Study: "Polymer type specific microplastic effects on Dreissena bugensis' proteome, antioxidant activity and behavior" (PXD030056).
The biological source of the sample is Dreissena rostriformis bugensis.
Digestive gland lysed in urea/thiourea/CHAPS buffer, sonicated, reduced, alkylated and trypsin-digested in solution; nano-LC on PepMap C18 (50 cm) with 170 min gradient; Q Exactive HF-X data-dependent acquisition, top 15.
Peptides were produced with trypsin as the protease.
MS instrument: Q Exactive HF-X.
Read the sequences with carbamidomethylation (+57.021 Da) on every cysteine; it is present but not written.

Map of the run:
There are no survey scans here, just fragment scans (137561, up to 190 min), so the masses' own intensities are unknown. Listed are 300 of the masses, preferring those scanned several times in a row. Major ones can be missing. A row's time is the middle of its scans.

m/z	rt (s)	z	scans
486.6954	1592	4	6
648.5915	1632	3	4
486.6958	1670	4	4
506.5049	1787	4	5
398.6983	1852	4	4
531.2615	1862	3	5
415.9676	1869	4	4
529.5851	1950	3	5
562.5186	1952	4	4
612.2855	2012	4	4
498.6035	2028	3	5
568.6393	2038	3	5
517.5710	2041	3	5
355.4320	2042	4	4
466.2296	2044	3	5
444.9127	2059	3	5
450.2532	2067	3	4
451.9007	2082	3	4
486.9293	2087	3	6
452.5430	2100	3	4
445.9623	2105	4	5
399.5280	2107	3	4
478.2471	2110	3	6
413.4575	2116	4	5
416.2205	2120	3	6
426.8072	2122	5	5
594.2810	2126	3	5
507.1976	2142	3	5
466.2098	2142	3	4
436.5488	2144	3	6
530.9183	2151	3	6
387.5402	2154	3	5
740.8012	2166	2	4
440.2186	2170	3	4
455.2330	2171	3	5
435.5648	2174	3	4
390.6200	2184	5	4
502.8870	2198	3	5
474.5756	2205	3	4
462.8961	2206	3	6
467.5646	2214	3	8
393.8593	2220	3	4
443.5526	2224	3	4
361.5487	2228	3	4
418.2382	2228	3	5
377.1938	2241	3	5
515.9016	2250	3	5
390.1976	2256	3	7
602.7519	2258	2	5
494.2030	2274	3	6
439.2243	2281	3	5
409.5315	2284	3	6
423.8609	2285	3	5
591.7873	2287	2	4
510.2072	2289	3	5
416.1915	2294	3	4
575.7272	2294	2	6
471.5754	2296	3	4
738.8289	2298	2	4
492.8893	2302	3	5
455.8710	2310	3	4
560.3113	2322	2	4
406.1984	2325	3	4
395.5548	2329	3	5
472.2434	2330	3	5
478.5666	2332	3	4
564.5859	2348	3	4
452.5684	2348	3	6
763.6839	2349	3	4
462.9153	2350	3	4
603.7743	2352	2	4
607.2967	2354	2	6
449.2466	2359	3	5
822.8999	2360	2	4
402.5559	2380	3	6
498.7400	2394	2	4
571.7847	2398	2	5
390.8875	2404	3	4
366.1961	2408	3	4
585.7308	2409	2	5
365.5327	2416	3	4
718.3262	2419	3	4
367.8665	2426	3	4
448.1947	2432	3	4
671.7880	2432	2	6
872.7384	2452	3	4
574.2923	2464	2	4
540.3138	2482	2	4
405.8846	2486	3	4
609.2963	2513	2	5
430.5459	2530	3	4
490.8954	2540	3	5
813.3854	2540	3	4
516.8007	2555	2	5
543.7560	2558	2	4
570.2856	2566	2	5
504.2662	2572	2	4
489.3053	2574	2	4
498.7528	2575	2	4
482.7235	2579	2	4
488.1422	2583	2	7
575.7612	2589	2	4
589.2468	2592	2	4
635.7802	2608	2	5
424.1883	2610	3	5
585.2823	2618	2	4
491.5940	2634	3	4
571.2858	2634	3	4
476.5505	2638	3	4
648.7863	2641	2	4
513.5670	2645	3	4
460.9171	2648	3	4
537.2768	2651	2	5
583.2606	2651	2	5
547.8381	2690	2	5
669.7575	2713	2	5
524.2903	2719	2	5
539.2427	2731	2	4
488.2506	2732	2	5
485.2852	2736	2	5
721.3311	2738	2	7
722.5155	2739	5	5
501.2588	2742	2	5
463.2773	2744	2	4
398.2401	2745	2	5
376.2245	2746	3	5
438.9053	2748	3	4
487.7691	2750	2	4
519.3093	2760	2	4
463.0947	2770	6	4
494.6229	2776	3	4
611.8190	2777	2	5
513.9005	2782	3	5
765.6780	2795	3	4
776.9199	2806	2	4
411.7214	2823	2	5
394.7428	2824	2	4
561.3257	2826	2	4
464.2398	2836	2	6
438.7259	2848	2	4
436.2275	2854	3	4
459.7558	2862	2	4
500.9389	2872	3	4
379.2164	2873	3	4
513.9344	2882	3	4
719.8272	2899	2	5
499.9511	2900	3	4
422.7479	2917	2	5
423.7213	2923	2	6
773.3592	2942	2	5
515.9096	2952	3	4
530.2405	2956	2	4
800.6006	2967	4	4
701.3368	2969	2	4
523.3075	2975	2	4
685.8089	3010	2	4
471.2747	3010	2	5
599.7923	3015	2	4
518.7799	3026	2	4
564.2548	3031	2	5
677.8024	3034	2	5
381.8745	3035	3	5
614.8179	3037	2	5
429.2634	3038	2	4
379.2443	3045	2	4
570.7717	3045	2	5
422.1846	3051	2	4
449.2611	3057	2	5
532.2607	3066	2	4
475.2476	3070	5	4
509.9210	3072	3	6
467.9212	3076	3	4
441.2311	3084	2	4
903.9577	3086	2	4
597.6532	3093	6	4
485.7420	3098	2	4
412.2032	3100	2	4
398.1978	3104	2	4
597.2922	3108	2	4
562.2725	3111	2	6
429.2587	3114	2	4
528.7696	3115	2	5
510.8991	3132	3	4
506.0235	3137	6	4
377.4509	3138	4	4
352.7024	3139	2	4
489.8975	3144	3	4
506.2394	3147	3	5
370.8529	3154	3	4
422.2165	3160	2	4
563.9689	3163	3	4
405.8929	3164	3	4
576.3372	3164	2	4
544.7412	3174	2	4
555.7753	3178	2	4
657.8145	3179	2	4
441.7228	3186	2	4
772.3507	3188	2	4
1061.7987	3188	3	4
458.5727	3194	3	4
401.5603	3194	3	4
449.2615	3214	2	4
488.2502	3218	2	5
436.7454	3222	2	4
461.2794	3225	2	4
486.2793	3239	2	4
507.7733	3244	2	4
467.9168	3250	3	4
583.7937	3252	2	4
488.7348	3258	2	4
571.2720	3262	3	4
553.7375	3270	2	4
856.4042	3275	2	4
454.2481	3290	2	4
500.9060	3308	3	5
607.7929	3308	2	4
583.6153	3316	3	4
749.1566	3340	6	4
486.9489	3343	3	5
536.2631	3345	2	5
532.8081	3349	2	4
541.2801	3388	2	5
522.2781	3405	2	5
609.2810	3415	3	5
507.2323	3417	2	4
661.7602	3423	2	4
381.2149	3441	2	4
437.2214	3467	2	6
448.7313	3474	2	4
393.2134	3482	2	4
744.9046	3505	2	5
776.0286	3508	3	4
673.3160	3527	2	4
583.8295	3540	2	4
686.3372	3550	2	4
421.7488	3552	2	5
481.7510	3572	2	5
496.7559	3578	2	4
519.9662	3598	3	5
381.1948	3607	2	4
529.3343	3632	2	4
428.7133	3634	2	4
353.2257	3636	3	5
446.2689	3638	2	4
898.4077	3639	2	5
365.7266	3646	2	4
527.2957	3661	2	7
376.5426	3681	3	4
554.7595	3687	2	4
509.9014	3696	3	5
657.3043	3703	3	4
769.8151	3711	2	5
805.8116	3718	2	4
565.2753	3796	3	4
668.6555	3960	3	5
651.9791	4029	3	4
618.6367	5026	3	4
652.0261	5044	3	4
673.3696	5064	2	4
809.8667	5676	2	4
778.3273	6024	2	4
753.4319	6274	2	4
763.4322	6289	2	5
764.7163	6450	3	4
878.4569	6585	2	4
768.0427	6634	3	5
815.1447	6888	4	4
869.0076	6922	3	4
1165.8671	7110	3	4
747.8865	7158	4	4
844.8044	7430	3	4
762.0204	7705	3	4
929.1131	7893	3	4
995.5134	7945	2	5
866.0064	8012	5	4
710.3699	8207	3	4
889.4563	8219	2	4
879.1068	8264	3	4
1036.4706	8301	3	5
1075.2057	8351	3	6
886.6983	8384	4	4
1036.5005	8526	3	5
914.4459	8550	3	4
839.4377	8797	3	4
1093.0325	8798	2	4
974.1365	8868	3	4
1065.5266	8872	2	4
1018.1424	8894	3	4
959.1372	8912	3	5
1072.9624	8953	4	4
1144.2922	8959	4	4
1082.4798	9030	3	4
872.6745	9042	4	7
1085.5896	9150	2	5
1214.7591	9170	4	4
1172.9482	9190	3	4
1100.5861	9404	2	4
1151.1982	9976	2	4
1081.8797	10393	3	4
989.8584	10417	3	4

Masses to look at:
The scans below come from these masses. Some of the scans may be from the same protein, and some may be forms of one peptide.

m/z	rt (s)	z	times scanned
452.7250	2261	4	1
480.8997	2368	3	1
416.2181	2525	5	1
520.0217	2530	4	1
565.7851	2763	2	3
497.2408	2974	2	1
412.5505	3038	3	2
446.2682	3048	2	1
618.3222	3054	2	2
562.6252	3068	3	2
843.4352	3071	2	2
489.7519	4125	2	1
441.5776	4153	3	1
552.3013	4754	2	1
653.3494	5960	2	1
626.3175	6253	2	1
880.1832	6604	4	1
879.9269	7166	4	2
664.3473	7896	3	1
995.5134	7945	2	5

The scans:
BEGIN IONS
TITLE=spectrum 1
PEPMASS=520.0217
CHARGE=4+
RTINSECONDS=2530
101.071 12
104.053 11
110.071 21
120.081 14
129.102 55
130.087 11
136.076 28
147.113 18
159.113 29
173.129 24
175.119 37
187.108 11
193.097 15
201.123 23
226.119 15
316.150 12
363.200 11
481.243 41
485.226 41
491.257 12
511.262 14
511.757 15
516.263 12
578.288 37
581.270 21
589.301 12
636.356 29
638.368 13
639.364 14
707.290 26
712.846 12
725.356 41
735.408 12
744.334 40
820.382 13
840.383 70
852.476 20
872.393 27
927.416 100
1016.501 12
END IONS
What it could be:
* IRRPNMELCRDPVQHR	about even, 60%
Source protein: Tektin (DPMN_034403, A0A9D4M8L3, Dreissena polymorpha), if the peptide is right
Peak identities:
- 101.071: immonium Q
- 104.053: immonium M
- 110.071: immonium H
- 175.119: y1
- 481.243: b11+++
- 589.301: b14+++
- 636.356: y5
- 712.846: b11-NH3++
Further peaks fit a co-eluting peptide: APQYSMTSR/2 at m/z 520.74, with y3 363.200, y5 581.270, y6 744.334, y7 872.393

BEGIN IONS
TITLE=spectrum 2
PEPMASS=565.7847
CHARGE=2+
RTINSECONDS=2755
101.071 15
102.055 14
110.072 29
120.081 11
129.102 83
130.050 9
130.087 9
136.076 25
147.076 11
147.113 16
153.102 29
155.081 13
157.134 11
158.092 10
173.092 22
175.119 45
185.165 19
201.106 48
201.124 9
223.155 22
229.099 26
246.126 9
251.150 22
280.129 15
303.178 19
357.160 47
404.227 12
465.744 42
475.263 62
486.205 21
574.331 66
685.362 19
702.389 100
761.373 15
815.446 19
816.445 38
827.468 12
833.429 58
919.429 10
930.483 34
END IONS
What it could be:
* EAPMQVAQTR	almost certain, 99%
Source protein: Tektin (DPMN_034403, A0A9D4M8L3, Dreissena polymorpha)
Peak identities:
- 101.071: immonium Q
- 102.055: a1
- 158.092: y1-NH3
- 173.092: a2
- 175.119: y1
- 201.106: int PM-CO
- 229.099: int PM
- 280.129: b3-H2O
- 357.160: int PMQ
- 404.227: y3
- 465.744: y8++
- 475.263: y4
- 574.331: y5
- 685.362: y6-NH3
- 702.389: y6
- 833.429: y7
- 930.483: y8

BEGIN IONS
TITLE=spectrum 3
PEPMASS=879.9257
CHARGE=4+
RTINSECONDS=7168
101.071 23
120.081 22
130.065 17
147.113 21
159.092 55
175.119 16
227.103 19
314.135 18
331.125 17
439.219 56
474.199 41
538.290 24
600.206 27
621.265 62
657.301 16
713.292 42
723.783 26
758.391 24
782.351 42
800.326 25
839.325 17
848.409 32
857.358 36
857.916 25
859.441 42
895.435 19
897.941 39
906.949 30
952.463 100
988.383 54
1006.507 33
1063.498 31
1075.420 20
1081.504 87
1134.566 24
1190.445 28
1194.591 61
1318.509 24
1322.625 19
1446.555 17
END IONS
What it could be:
* GIAYHN[Deamidated]GVERVDNTVSVPESWAQFTNNNIQR	more likely than not, 80%
Source protein: Tektin (DPMN_034403, A0A9D4M8L3, Dreissena polymorpha), if the peptide is right
Peak identities:
- 101.071: immonium Q
- 120.081: immonium F
- 159.092: immonium W
- 175.119: y1
- 314.135: int PES
- 331.125: int DNT
- 474.199: int ESWA
- 657.301: b6
- 758.391: y6
- 848.409: b16-H2O++
- 859.441: y7
- 897.941: b17-H2O++
- 906.949: b17++
- 1006.507: y8
- 1081.504: b10-NH3
- 1134.566: y9

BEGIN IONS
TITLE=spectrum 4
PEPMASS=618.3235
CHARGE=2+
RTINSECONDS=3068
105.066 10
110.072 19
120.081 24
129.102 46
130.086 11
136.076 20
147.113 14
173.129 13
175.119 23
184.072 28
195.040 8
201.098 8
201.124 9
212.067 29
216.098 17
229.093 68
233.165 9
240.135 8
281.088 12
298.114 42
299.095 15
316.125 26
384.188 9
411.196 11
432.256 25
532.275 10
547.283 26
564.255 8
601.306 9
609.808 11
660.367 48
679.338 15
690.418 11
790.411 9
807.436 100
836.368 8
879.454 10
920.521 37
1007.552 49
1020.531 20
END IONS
What it could be:
* NNSLFIDREK	almost certain, 99%
Source protein: Tektin (DPMN_034403, A0A9D4M8L3, Dreissena polymorpha)
Peak identities:
- 120.081: immonium F
- 129.102: y1-H2O
- 130.086: y1-NH3
- 147.113: y1
- 173.129: int SL-CO
- 201.098: a2
- 201.124: int SL
- 212.067: b2-NH3
- 229.093: b2
- 298.114: b3-H2O
- 299.095: b3-NH3
- 316.125: b3
- 411.196: b4-H2O
- 432.256: y3
- 547.283: y4
- 609.808: prec-NH3++
- 660.367: y5
- 790.411: y6-NH3
- 807.436: y6
- 920.521: y7
- 1007.552: y8

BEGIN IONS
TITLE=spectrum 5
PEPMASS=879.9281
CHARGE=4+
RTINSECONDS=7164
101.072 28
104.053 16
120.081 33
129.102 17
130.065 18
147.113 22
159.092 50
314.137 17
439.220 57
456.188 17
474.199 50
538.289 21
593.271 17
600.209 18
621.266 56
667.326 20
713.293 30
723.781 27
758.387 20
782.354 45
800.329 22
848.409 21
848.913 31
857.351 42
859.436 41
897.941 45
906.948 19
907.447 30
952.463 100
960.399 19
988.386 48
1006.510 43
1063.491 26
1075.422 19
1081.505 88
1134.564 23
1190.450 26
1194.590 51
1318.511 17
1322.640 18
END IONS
What it could be:
* GIAYHN[Deamidated]GVERVDNTVSVPESWAQFTNNNIQR	about even, 40%
* GIAYHNGVERVDN[Deamidated]TVSVPESWAQFTNNNIQR	less likely, 10%
The site of the modification is ambiguous.
Source protein: Tektin (DPMN_034403, A0A9D4M8L3, Dreissena polymorpha), if the peptide is right
Peak identities (best match):
- 101.072: immonium Q
- 120.081: immonium F
- 159.092: immonium W
- 314.137: int PES
- 474.199: int ESWA
- 758.387: y6
- 848.409: b16-H2O++
- 848.913: b16-NH3++
- 859.436: y7
- 897.941: b17-H2O++
- 906.948: b17++
- 907.447: b17++ isotope
- 1006.510: y8
- 1063.491: b20++
- 1081.505: b10-NH3
- 1134.564: y9

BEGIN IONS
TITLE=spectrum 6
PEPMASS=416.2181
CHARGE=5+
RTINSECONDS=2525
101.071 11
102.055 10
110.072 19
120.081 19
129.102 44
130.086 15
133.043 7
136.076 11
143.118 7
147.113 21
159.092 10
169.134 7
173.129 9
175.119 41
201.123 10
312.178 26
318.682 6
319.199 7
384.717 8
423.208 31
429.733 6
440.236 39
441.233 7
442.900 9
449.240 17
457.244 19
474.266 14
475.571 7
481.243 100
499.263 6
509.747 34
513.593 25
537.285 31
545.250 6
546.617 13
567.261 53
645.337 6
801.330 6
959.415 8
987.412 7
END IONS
What it could be:
* IRRPNMELCRDPVQHR	almost certain, 99%
Source protein: Tektin (DPMN_034403, A0A9D4M8L3, Dreissena polymorpha)
Peak identities:
- 101.071: immonium Q
- 102.055: immonium E
- 110.072: immonium H
- 133.043: immonium C(cam)
- 175.119: y1
- 312.178: y2
- 318.682: y5++
- 319.199: b5++
- 384.717: b6++
- 423.208: y3-NH3
- 440.236: y3
- 442.900: b10+++
- 449.240: b7++
- 481.243: b11+++
- 513.593: b12+++
- 545.250: int LCRD
- 546.617: b13+++

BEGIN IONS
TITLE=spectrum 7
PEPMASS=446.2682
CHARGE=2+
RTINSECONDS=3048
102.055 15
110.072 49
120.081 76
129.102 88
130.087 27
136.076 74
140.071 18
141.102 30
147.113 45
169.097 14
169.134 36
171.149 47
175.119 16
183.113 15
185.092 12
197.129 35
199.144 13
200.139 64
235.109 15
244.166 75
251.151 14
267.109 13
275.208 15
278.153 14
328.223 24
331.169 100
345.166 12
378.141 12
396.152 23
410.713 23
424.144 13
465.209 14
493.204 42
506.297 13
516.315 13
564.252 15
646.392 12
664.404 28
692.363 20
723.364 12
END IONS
What it could be:
* NIEFLKK	about even, 55%
Source protein: Tektin (DPMN_034403, A0A9D4M8L3, Dreissena polymorpha), if the peptide is right
Peak identities:
- 102.055: immonium E
- 120.081: immonium F
- 129.102: y1-H2O
- 130.087: y1-NH3
- 147.113: y1
- 200.139: a2
- 275.208: y2
- 646.392: y5-H2O
- 664.404: y5

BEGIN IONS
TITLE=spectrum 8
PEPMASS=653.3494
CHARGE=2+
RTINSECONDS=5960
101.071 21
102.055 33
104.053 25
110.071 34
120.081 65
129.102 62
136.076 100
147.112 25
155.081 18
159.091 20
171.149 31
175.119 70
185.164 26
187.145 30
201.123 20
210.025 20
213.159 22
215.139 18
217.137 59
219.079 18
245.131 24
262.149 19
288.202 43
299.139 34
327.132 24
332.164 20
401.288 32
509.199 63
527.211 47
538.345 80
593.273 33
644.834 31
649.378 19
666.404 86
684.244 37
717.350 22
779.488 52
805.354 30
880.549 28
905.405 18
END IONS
What it could be:
* [Gln->pyro-Glu]-QAENTLQHLLR	almost certain, 99%
Source protein: Tektin (DPMN_034403, A0A9D4M8L3, Dreissena polymorpha)
Peak identities:
- 101.071: immonium Q
- 102.055: immonium E
- 110.071: immonium H
- 155.081: a2
- 175.119: y1
- 187.145: int TL-CO
- 215.139: int TL
- 288.202: y2
- 401.288: y3
- 509.199: b5-H2O
- 527.211: b5
- 538.345: y4
- 644.834: prec-NH3++
- 649.378: y5-NH3
- 666.404: y5
- 779.488: y6
- 880.549: y7
- 905.405: b8

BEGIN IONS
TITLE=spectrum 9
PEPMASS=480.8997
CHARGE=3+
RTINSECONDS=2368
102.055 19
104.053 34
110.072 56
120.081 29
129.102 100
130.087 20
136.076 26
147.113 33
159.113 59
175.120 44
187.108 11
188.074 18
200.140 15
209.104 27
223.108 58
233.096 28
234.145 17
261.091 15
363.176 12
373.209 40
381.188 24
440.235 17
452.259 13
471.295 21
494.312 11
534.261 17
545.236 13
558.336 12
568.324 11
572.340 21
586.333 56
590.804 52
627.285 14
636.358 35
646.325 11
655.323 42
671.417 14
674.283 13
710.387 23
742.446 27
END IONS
What it could be:
* MELCRDPVQHR	almost certain, 99%
Source protein: Tektin (DPMN_034403, A0A9D4M8L3, Dreissena polymorpha)
Peak identities:
- 102.055: immonium E
- 104.053: immonium M
- 110.072: immonium H
- 175.120: y1
- 233.096: a2
- 261.091: b2
- 440.235: y3
- 534.261: y8++
- 590.804: y9++
- 636.358: y5
- 646.325: y10-H2O++
- 655.323: y10++

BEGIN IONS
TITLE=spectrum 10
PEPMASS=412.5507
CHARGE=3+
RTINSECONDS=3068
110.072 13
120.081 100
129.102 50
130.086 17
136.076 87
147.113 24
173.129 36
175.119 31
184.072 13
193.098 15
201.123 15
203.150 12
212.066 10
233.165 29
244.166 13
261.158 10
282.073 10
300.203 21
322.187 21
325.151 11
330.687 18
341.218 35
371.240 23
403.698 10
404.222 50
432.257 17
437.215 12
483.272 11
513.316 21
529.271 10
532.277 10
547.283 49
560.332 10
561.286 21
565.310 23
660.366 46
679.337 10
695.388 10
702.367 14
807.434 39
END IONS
The same neutral mass as scan 4, in a different charge state and at about the same time. Shared peaks include scan 4's y1, y3, y4, y5 and y6.
What it could be:
* NNSLFIDREK	almost certain, 99%
Source protein: Tektin (DPMN_034403, A0A9D4M8L3, Dreissena polymorpha)
Peak identities:
- 120.081: immonium F
- 129.102: y1-H2O
- 130.086: y1-NH3
- 147.113: y1
- 212.066: b2-NH3
- 330.687: y5++
- 404.222: y6++
- 432.257: y3
- 529.271: y4-H2O
- 547.283: y4
- 660.366: y5
- 807.434: y6

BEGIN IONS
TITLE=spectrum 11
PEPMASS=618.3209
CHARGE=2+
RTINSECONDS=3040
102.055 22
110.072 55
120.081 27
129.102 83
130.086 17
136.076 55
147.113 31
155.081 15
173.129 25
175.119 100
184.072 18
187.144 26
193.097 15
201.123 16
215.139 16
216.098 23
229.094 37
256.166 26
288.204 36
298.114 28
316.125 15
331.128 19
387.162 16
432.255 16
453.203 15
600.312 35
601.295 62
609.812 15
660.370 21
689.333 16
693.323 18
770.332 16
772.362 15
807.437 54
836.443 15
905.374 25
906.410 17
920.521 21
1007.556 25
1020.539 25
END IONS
The same neutral mass as scan 10, in a different charge state and at about the same time. The peaks in common include that scan's y1, y3, y5 and y6.
What it could be:
* NNSLFIDREK	almost certain, 99%
Source protein: Tektin (DPMN_034403, A0A9D4M8L3, Dreissena polymorpha)
Peak identities:
- 102.055: immonium E
- 120.081: immonium F
- 129.102: y1-H2O
- 130.086: y1-NH3
- 147.113: y1
- 229.094: b2
- 298.114: b3-H2O
- 316.125: b3
- 432.255: y3
- 609.812: prec-NH3++
- 660.370: y5
- 807.437: y6
- 920.521: y7
- 1007.556: y8

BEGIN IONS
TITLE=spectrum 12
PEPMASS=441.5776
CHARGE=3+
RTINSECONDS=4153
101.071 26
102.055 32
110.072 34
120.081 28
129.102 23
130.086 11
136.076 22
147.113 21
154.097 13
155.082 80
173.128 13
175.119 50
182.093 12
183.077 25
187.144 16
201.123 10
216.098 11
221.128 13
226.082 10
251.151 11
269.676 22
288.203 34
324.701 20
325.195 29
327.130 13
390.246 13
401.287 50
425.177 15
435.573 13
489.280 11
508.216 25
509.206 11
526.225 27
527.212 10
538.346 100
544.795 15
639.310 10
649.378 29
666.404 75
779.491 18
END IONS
Compared with scan 8, the neutral mass is about 17.03 Da heavier. Recurring here: that scan's y1, y2, y3, y4, y5 and y6.
What it could be:
* QAENTLQHLLR	almost certain, 99%
Source protein: Tektin (DPMN_034403, A0A9D4M8L3, Dreissena polymorpha)
Peak identities:
- 101.071: a1
- 102.055: immonium E
- 110.072: immonium H
- 175.119: y1
- 182.093: b2-H2O
- 183.077: b2-NH3
- 216.098: int NT
- 251.151: int HL
- 269.676: y4++
- 288.203: y2
- 325.195: y5-NH3++
- 390.246: y6++
- 401.287: y3
- 425.177: b4-H2O
- 435.573: prec-H2O+++
- 489.280: y8-NH3++
- 526.225: b5-H2O
- 527.212: b5-NH3
- 538.346: y4
- 639.310: b6-H2O
- 649.378: y5-NH3
- 666.404: y5
- 779.491: y6

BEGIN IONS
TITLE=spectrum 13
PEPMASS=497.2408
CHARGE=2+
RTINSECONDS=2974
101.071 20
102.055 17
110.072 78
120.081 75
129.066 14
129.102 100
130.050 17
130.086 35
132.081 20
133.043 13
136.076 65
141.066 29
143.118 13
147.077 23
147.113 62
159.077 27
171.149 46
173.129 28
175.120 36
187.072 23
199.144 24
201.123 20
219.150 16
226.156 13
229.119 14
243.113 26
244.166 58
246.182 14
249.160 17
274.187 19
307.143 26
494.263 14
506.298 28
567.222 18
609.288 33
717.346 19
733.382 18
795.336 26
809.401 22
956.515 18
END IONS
What it could be:
* VVVEMECK	almost certain, 98%
Source protein: Uncharacterized protein (DPMN_106335, A0A9D4K4S5, Dreissena polymorpha)
Peak identities:
- 102.055: immonium E
- 129.102: y1-H2O
- 130.086: y1-NH3
- 133.043: immonium C(cam)
- 147.113: y1
- 171.149: a2
- 199.144: b2
- 307.143: y2
- 567.222: y4
- 795.336: y6

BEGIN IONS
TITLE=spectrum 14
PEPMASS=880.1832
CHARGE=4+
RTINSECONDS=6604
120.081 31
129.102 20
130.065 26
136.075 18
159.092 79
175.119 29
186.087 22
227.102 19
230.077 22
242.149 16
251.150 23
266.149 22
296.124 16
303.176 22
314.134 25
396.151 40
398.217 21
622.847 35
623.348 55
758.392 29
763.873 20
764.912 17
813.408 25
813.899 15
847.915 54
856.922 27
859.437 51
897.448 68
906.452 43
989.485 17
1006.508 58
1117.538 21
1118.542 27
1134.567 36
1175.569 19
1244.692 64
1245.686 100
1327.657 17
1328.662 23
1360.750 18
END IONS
What it could be:
* GIAYHNGVERVDNTVSVPESWAQFTNNNIQR isolated at M+2	highly likely, 90%
Source protein: Tektin (DPMN_034403, A0A9D4M8L3, Dreissena polymorpha)
Peak identities:
- 120.081: immonium F
- 136.075: immonium Y
- 159.092: immonium W
- 175.119: y1
- 227.102: int PE
- 230.077: int DN
- 242.149: b3
- 296.124: int PES-H2O
- 303.176: y2
- 314.134: int PES
- 758.392: y6
- 763.873: b14++
- 813.408: b15++
- 847.915: b16-H2O++
- 856.922: b16++
- 859.437: y7
- 897.448: b17-H2O++
- 906.452: b17++
- 989.485: y8-NH3
- 1006.508: y8
- 1117.538: y9-NH3
- 1118.542: y9-NH3 isotope
- 1134.567: y9

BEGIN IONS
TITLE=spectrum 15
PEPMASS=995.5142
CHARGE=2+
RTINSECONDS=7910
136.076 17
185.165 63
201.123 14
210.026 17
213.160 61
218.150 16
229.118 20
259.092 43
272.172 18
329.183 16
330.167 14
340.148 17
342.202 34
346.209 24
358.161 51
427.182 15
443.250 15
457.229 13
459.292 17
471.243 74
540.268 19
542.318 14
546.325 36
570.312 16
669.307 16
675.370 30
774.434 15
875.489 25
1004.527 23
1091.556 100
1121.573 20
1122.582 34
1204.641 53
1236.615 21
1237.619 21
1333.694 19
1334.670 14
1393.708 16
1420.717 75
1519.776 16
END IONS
What it could be:
* LVEEVSEISETVESLQAK	almost certain, 99%
Source protein: Tektin (DPMN_034403, A0A9D4M8L3, Dreissena polymorpha)
Peak identities:
- 185.165: a2
- 201.123: y2-NH3
- 213.160: b2
- 218.150: y2
- 229.118: int VE
- 259.092: int EE
- 329.183: y3-NH3
- 330.167: int SEI
- 340.148: int VEE-H2O
- 342.202: b3
- 346.209: y3
- 358.161: int VEE
- 443.250: a4
- 457.229: int VEEV
- 459.292: y4
- 471.243: b4
- 542.318: a5
- 546.325: y5
- 570.312: b5
- 675.370: y6
- 774.434: y7
- 875.489: y8
- 1004.527: y9
- 1091.556: y10
- 1204.641: y11
- 1333.694: y12
- 1420.717: y13
- 1519.776: y14

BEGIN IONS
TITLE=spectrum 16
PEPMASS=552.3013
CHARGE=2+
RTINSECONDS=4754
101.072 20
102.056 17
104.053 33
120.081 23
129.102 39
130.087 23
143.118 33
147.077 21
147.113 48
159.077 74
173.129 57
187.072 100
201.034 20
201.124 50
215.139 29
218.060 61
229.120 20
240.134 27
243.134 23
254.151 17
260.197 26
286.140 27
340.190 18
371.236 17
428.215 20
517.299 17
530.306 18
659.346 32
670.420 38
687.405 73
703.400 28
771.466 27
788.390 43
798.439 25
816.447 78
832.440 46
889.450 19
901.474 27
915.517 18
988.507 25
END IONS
What it could be:
* ASLEQDLSIK	almost certain, 99%
Source protein: Tektin (DPMN_034403, A0A9D4M8L3, Dreissena polymorpha)
Peak identities:
- 101.072: immonium Q
- 102.056: immonium E
- 129.102: y1-H2O
- 130.087: y1-NH3
- 147.113: y1
- 159.077: b2
- 254.151: b3-H2O
- 260.197: y2
- 703.400: y6
- 832.440: y7

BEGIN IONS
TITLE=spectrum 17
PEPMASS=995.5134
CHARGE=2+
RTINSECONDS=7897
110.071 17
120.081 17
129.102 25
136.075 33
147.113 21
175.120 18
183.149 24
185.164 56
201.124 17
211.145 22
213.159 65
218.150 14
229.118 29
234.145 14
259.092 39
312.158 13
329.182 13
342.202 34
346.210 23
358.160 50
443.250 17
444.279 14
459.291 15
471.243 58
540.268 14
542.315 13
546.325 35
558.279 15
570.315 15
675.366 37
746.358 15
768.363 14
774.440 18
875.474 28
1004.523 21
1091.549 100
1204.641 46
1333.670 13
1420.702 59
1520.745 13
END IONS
Same precursor as scan 15 and at about the same time. Recurring here: scan 15's y6, y7, y8, y9, y10, y11, y12 and y13.
What it could be:
* LVEEVSEISETVESLQAK	almost certain, 99%
Source protein: Tektin (DPMN_034403, A0A9D4M8L3, Dreissena polymorpha)
Peak identities:
- 129.102: y1-H2O
- 147.113: y1
- 185.164: a2
- 201.124: y2-NH3
- 213.159: b2
- 218.150: y2
- 229.118: int VE
- 259.092: int EE
- 329.182: y3-NH3
- 342.202: b3
- 346.210: y3
- 358.160: int VEE
- 443.250: a4
- 459.291: y4
- 471.243: b4
- 542.315: a5
- 546.325: y5
- 570.315: b5
- 675.366: y6
- 774.440: y7
- 875.474: y8
- 1004.523: y9
- 1091.549: y10
- 1204.641: y11
- 1333.670: y12
- 1420.702: y13

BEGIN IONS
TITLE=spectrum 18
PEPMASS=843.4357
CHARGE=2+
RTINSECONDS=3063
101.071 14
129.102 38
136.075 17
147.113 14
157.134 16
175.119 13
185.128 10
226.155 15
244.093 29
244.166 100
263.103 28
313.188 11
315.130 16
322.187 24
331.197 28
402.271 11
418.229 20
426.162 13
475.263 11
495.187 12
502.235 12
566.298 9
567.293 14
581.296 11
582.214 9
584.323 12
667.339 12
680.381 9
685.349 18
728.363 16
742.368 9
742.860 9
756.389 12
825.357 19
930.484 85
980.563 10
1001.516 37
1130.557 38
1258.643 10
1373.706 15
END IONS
Relative to scan 2, the neutral mass is about 555.30 Da heavier. Shared peaks include that scan's y1, y4 and y8.
What it could be:
* AIQDKEAPMQVAQTR	almost certain, 99%
Source protein: Tektin (DPMN_034403, A0A9D4M8L3, Dreissena polymorpha)
Peak identities:
- 101.071: immonium Q
- 157.134: a2
- 175.119: y1
- 185.128: b2
- 313.188: b3
- 475.263: y4
- 667.339: b6-H2O
- 685.349: b6
- 742.368: y13-H2O++
- 742.860: y13-NH3++
- 756.389: b7
- 930.484: y8
- 1001.516: y9
- 1130.557: y10

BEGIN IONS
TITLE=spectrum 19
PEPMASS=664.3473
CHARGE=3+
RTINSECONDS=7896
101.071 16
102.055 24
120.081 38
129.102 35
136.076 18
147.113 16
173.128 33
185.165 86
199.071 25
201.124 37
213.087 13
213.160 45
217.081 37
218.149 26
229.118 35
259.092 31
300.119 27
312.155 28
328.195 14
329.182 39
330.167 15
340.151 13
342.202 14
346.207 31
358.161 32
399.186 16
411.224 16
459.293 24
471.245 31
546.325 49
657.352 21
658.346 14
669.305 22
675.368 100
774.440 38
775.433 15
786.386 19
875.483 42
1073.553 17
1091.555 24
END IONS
What it could be:
* LVEEVSEISETVESLQAK isolated at M+1	almost certain, 99%
Source protein: Tektin (DPMN_034403, A0A9D4M8L3, Dreissena polymorpha)
Peak identities:
- 101.071: immonium Q
- 102.055: immonium E
- 129.102: y1-H2O
- 147.113: y1
- 185.165: a2
- 199.071: int SE-H2O
- 201.124: y2-NH3
- 213.160: b2
- 217.081: int SE
- 218.149: y2
- 229.118: int VE
- 259.092: int EE
- 312.155: int SEI-H2O
- 328.195: y3-H2O
- 329.182: y3-NH3
- 330.167: int SEI
- 340.151: int VEE-H2O
- 342.202: b3
- 346.207: y3
- 358.161: int VEE
- 459.293: y4
- 471.245: b4
- 546.325: y5
- 657.352: b6
- 675.368: y6
- 774.440: y7
- 786.386: b7
- 875.483: y8
- 1073.553: y10-H2O
- 1091.555: y10

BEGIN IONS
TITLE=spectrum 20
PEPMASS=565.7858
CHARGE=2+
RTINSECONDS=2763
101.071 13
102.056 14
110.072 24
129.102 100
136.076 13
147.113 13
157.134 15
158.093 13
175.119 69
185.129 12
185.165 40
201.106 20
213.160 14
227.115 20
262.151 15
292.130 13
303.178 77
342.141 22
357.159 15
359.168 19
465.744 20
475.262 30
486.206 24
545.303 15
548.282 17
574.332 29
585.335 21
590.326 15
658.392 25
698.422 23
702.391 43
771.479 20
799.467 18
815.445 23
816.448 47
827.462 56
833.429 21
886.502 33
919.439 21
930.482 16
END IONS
The same precursor as scan 2 and at about the same time. The peaks in common include scan 2's y1, y4, y5, y6, y7, y8 and y8++.
What it could be:
* EAPMQVAQTR	almost certain, 99%
Source protein: Tektin (DPMN_034403, A0A9D4M8L3, Dreissena polymorpha)
Peak identities:
- 101.071: immonium Q
- 102.056: a1
- 158.093: y1-NH3
- 175.119: y1
- 357.159: int PMQ
- 465.744: y8++
- 475.262: y4
- 574.332: y5
- 702.391: y6
- 833.429: y7
- 930.482: y8

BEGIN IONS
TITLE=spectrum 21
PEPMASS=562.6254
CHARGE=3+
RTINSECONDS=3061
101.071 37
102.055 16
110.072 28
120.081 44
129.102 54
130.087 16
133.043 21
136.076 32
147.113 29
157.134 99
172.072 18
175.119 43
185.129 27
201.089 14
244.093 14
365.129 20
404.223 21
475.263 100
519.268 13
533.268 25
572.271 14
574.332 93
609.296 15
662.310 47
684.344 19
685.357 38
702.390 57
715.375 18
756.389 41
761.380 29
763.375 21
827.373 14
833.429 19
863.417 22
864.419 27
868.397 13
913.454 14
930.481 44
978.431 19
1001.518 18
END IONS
Same neutral mass as scan 18, in a different charge state and at about the same time. Shared peaks include that scan's b2, b6, b7, y1, y4, y8 and y9.
What it could be:
* AIQDKEAPMQVAQTR	almost certain, 99%
Source protein: Tektin (DPMN_034403, A0A9D4M8L3, Dreissena polymorpha)
Peak identities:
- 101.071: immonium Q
- 102.055: immonium E
- 157.134: a2
- 175.119: y1
- 185.129: b2
- 201.089: int EA
- 244.093: int QD
- 404.223: y3
- 475.263: y4
- 574.332: y5
- 685.357: b6
- 702.390: y6
- 756.389: b7
- 833.429: y7
- 913.454: y8-NH3
- 930.481: y8
- 1001.518: y9

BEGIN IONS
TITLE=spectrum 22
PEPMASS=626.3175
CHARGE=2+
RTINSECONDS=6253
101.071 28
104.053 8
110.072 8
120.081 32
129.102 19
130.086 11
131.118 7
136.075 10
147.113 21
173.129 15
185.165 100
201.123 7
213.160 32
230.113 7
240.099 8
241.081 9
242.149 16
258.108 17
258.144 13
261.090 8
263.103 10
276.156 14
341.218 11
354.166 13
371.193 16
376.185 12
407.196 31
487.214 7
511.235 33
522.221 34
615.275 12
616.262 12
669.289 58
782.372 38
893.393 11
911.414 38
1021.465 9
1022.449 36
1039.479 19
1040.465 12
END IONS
What it could be:
* VLQEIFDMEK	almost certain, 99%
Source protein: Tektin (DPMN_034403, A0A9D4M8L3, Dreissena polymorpha)
Peak identities:
- 101.071: immonium Q
- 104.053: immonium M
- 120.081: immonium F
- 129.102: y1-H2O
- 130.086: y1-NH3
- 147.113: y1
- 185.165: a2
- 213.160: b2
- 230.113: int QE-CO
- 240.099: int QE-H2O
- 242.149: int LQ
- 258.108: int QE
- 258.144: y2-H2O
- 261.090: int ME
- 263.103: int FD
- 276.156: y2
- 341.218: b3
- 371.193: int LQE
- 376.185: int IFD
- 407.196: y3
- 511.235: y8-H2O++
- 522.221: y4
- 669.289: y5
- 782.372: y6
- 911.414: y7
- 1021.465: y8-H2O
- 1022.449: y8-NH3
- 1039.479: y8

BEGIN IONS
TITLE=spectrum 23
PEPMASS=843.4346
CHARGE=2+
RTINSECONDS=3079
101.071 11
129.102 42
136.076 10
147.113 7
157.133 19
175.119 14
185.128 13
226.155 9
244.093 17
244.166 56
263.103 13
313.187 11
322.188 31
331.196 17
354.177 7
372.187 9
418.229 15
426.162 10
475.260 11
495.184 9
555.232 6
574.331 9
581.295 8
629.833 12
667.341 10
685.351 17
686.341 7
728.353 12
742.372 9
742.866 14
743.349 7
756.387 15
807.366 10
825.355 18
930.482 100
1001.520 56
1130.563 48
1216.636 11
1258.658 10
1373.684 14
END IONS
The same neutral mass as scan 21, in a different charge state and at about the same time. Recurring here: that scan's b2, b6, b7, y1, y4, y5, y8 and y9.
What it could be:
* AIQDKEAPMQVAQTR	almost certain, 99%
Source protein: Tektin (DPMN_034403, A0A9D4M8L3, Dreissena polymorpha)
Peak identities:
- 101.071: immonium Q
- 157.133: a2
- 175.119: y1
- 185.128: b2
- 244.093: int QD
- 313.187: b3
- 372.187: int QDK
- 475.260: y4
- 574.331: y5
- 629.833: y11++
- 667.341: b6-H2O
- 685.351: b6
- 742.372: y13-H2O++
- 742.866: y13-NH3++
- 756.387: b7
- 930.482: y8
- 1001.520: y9
- 1130.563: y10
- 1258.658: y11
- 1373.684: y12

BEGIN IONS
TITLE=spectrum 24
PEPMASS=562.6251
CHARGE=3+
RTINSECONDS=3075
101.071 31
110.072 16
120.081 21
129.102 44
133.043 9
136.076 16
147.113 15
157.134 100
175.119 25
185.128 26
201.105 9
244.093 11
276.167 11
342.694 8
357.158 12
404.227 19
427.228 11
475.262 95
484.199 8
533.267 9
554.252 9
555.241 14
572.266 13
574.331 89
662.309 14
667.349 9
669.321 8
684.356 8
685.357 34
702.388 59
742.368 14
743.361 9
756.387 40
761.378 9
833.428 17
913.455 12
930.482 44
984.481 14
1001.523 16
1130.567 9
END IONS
Same precursor as scan 21 and at about the same time. The peaks in common include scan 21's y1, y3, y4, y5, y6, y7, y8 and y9.
What it could be:
* AIQDKEAPMQVAQTR	almost certain, 99%
Source protein: Tektin (DPMN_034403, A0A9D4M8L3, Dreissena polymorpha)
Peak identities:
- 101.071: immonium Q
- 157.134: a2
- 175.119: y1
- 185.128: b2
- 244.093: int QD
- 276.167: y2
- 342.694: y6-H2O++
- 357.158: int PMQ
- 404.227: y3
- 427.228: b8++
- 475.262: y4
- 574.331: y5
- 685.357: b6
- 702.388: y6
- 742.368: y13-H2O++
- 756.387: b7
- 833.428: y7
- 913.455: y8-NH3
- 930.482: y8
- 984.481: b9
- 1001.523: y9
- 1130.567: y10

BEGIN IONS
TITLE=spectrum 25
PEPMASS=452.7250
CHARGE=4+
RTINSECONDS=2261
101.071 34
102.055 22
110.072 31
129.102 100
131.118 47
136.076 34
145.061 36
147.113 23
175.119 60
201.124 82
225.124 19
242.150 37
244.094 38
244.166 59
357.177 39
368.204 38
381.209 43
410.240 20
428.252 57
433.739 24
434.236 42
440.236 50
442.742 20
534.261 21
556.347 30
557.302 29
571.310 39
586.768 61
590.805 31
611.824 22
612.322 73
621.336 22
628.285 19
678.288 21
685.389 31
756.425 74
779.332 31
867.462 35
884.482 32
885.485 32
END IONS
Compared with scan 9, the neutral mass is about 367.19 Da heavier. The peaks in common include that scan's y1, y3, y8++ and y9++. Moved by the same mass: that scan's b2 to 628.285 (b5 here).
What it could be:
* RPNMELCRDPVQHR	highly likely, 90%
Source protein: Tektin (DPMN_034403, A0A9D4M8L3, Dreissena polymorpha)
Peak identities:
- 101.071: immonium Q
- 102.055: immonium E
- 110.072: immonium H
- 175.119: y1
- 368.204: b3
- 440.236: y3
- 534.261: y8++
- 586.768: b9++
- 590.805: y9++
- 628.285: b5

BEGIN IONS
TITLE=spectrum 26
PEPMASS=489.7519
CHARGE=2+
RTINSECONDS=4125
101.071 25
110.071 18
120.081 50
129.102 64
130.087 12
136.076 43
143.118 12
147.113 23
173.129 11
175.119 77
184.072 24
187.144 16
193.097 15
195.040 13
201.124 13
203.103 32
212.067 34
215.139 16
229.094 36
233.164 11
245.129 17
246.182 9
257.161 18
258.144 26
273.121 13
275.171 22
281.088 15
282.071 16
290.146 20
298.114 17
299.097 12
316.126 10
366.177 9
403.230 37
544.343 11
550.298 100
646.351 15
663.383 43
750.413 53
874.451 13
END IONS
Compared with scan 11, the neutral mass is about 257.14 Da lighter. Shared peaks include that scan's b2 and b3. Shifted by that mass: that scan's y3 to 175.119 (y1 here), y5 to 403.230 (y3 here), y6 to 550.298 (y4 here), y7 to 663.383 (y5 here), y8 to 750.413 (y6 here).
What it could be:
* NNSLFIDR	almost certain, 99%
Source protein: Tektin (DPMN_034403, A0A9D4M8L3, Dreissena polymorpha)
Peak identities:
- 120.081: immonium F
- 173.129: int SL-CO
- 175.119: y1
- 201.124: int SL
- 212.067: b2-NH3
- 229.094: b2
- 273.121: y2-NH3
- 290.146: y2
- 298.114: b3-H2O
- 299.097: b3-NH3
- 316.126: b3
- 403.230: y3
- 550.298: y4
- 646.351: y5-NH3
- 663.383: y5
- 750.413: y6

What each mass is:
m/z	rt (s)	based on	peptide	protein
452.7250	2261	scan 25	RPNMELCRDPVQHR	Tektin (A0A9D4M8L3)
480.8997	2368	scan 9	MELCRDPVQHR	Tektin (A0A9D4M8L3)
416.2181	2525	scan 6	IRRPNMELCRDPVQHR	Tektin (A0A9D4M8L3)
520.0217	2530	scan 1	IRRPNMELCRDPVQHR (uncertain)	Tektin (A0A9D4M8L3), if the peptide is right
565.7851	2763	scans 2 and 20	EAPMQVAQTR	Tektin (A0A9D4M8L3)
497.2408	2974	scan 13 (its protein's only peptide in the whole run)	VVVEMECK	Uncharacterized protein (A0A9D4K4S5) (rests on one peptide)
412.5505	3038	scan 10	NNSLFIDREK	Tektin (A0A9D4M8L3)
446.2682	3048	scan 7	NIEFLKK (uncertain)	Tektin (A0A9D4M8L3), if the peptide is right
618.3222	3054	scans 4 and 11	NNSLFIDREK	Tektin (A0A9D4M8L3)
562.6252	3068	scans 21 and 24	AIQDKEAPMQVAQTR	Tektin (A0A9D4M8L3)
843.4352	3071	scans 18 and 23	AIQDKEAPMQVAQTR	Tektin (A0A9D4M8L3)
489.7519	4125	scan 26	NNSLFIDR	Tektin (A0A9D4M8L3)
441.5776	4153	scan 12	QAENTLQHLLR	Tektin (A0A9D4M8L3)
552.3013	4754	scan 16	ASLEQDLSIK	Tektin (A0A9D4M8L3)
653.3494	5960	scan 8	[Gln->pyro-Glu]-QAENTLQHLLR	Tektin (A0A9D4M8L3)
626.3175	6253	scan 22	VLQEIFDMEK	Tektin (A0A9D4M8L3)
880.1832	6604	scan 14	GIAYHNGVERVDNTVSVPESWAQFTNNNIQR isolated at M+2	Tektin (A0A9D4M8L3)
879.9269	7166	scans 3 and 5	GIAYHN[Deamidated]GVERVDNTVSVPESWAQFTNNNIQR (uncertain)	Tektin (A0A9D4M8L3), if the peptide is right
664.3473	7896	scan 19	LVEEVSEISETVESLQAK isolated at M+1	Tektin (A0A9D4M8L3)
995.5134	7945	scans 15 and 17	LVEEVSEISETVESLQAK	Tektin (A0A9D4M8L3)

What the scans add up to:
- Scans 2, 4, 6, 8, 9, 10, 11, 12, 14, 15, 16, 17, 18, 19, 20, 21, 22, 23, 24, 25 and 26: 12 peptides of Tektin (DPMN_034403, A0A9D4M8L3, Dreissena polymorpha). These scans cover residues 298-328, 386-395, 403-417, 422-455, 458-468 and 471-490 of its 507 residues. Scans 1, 3, 5 and 7 may belong here too.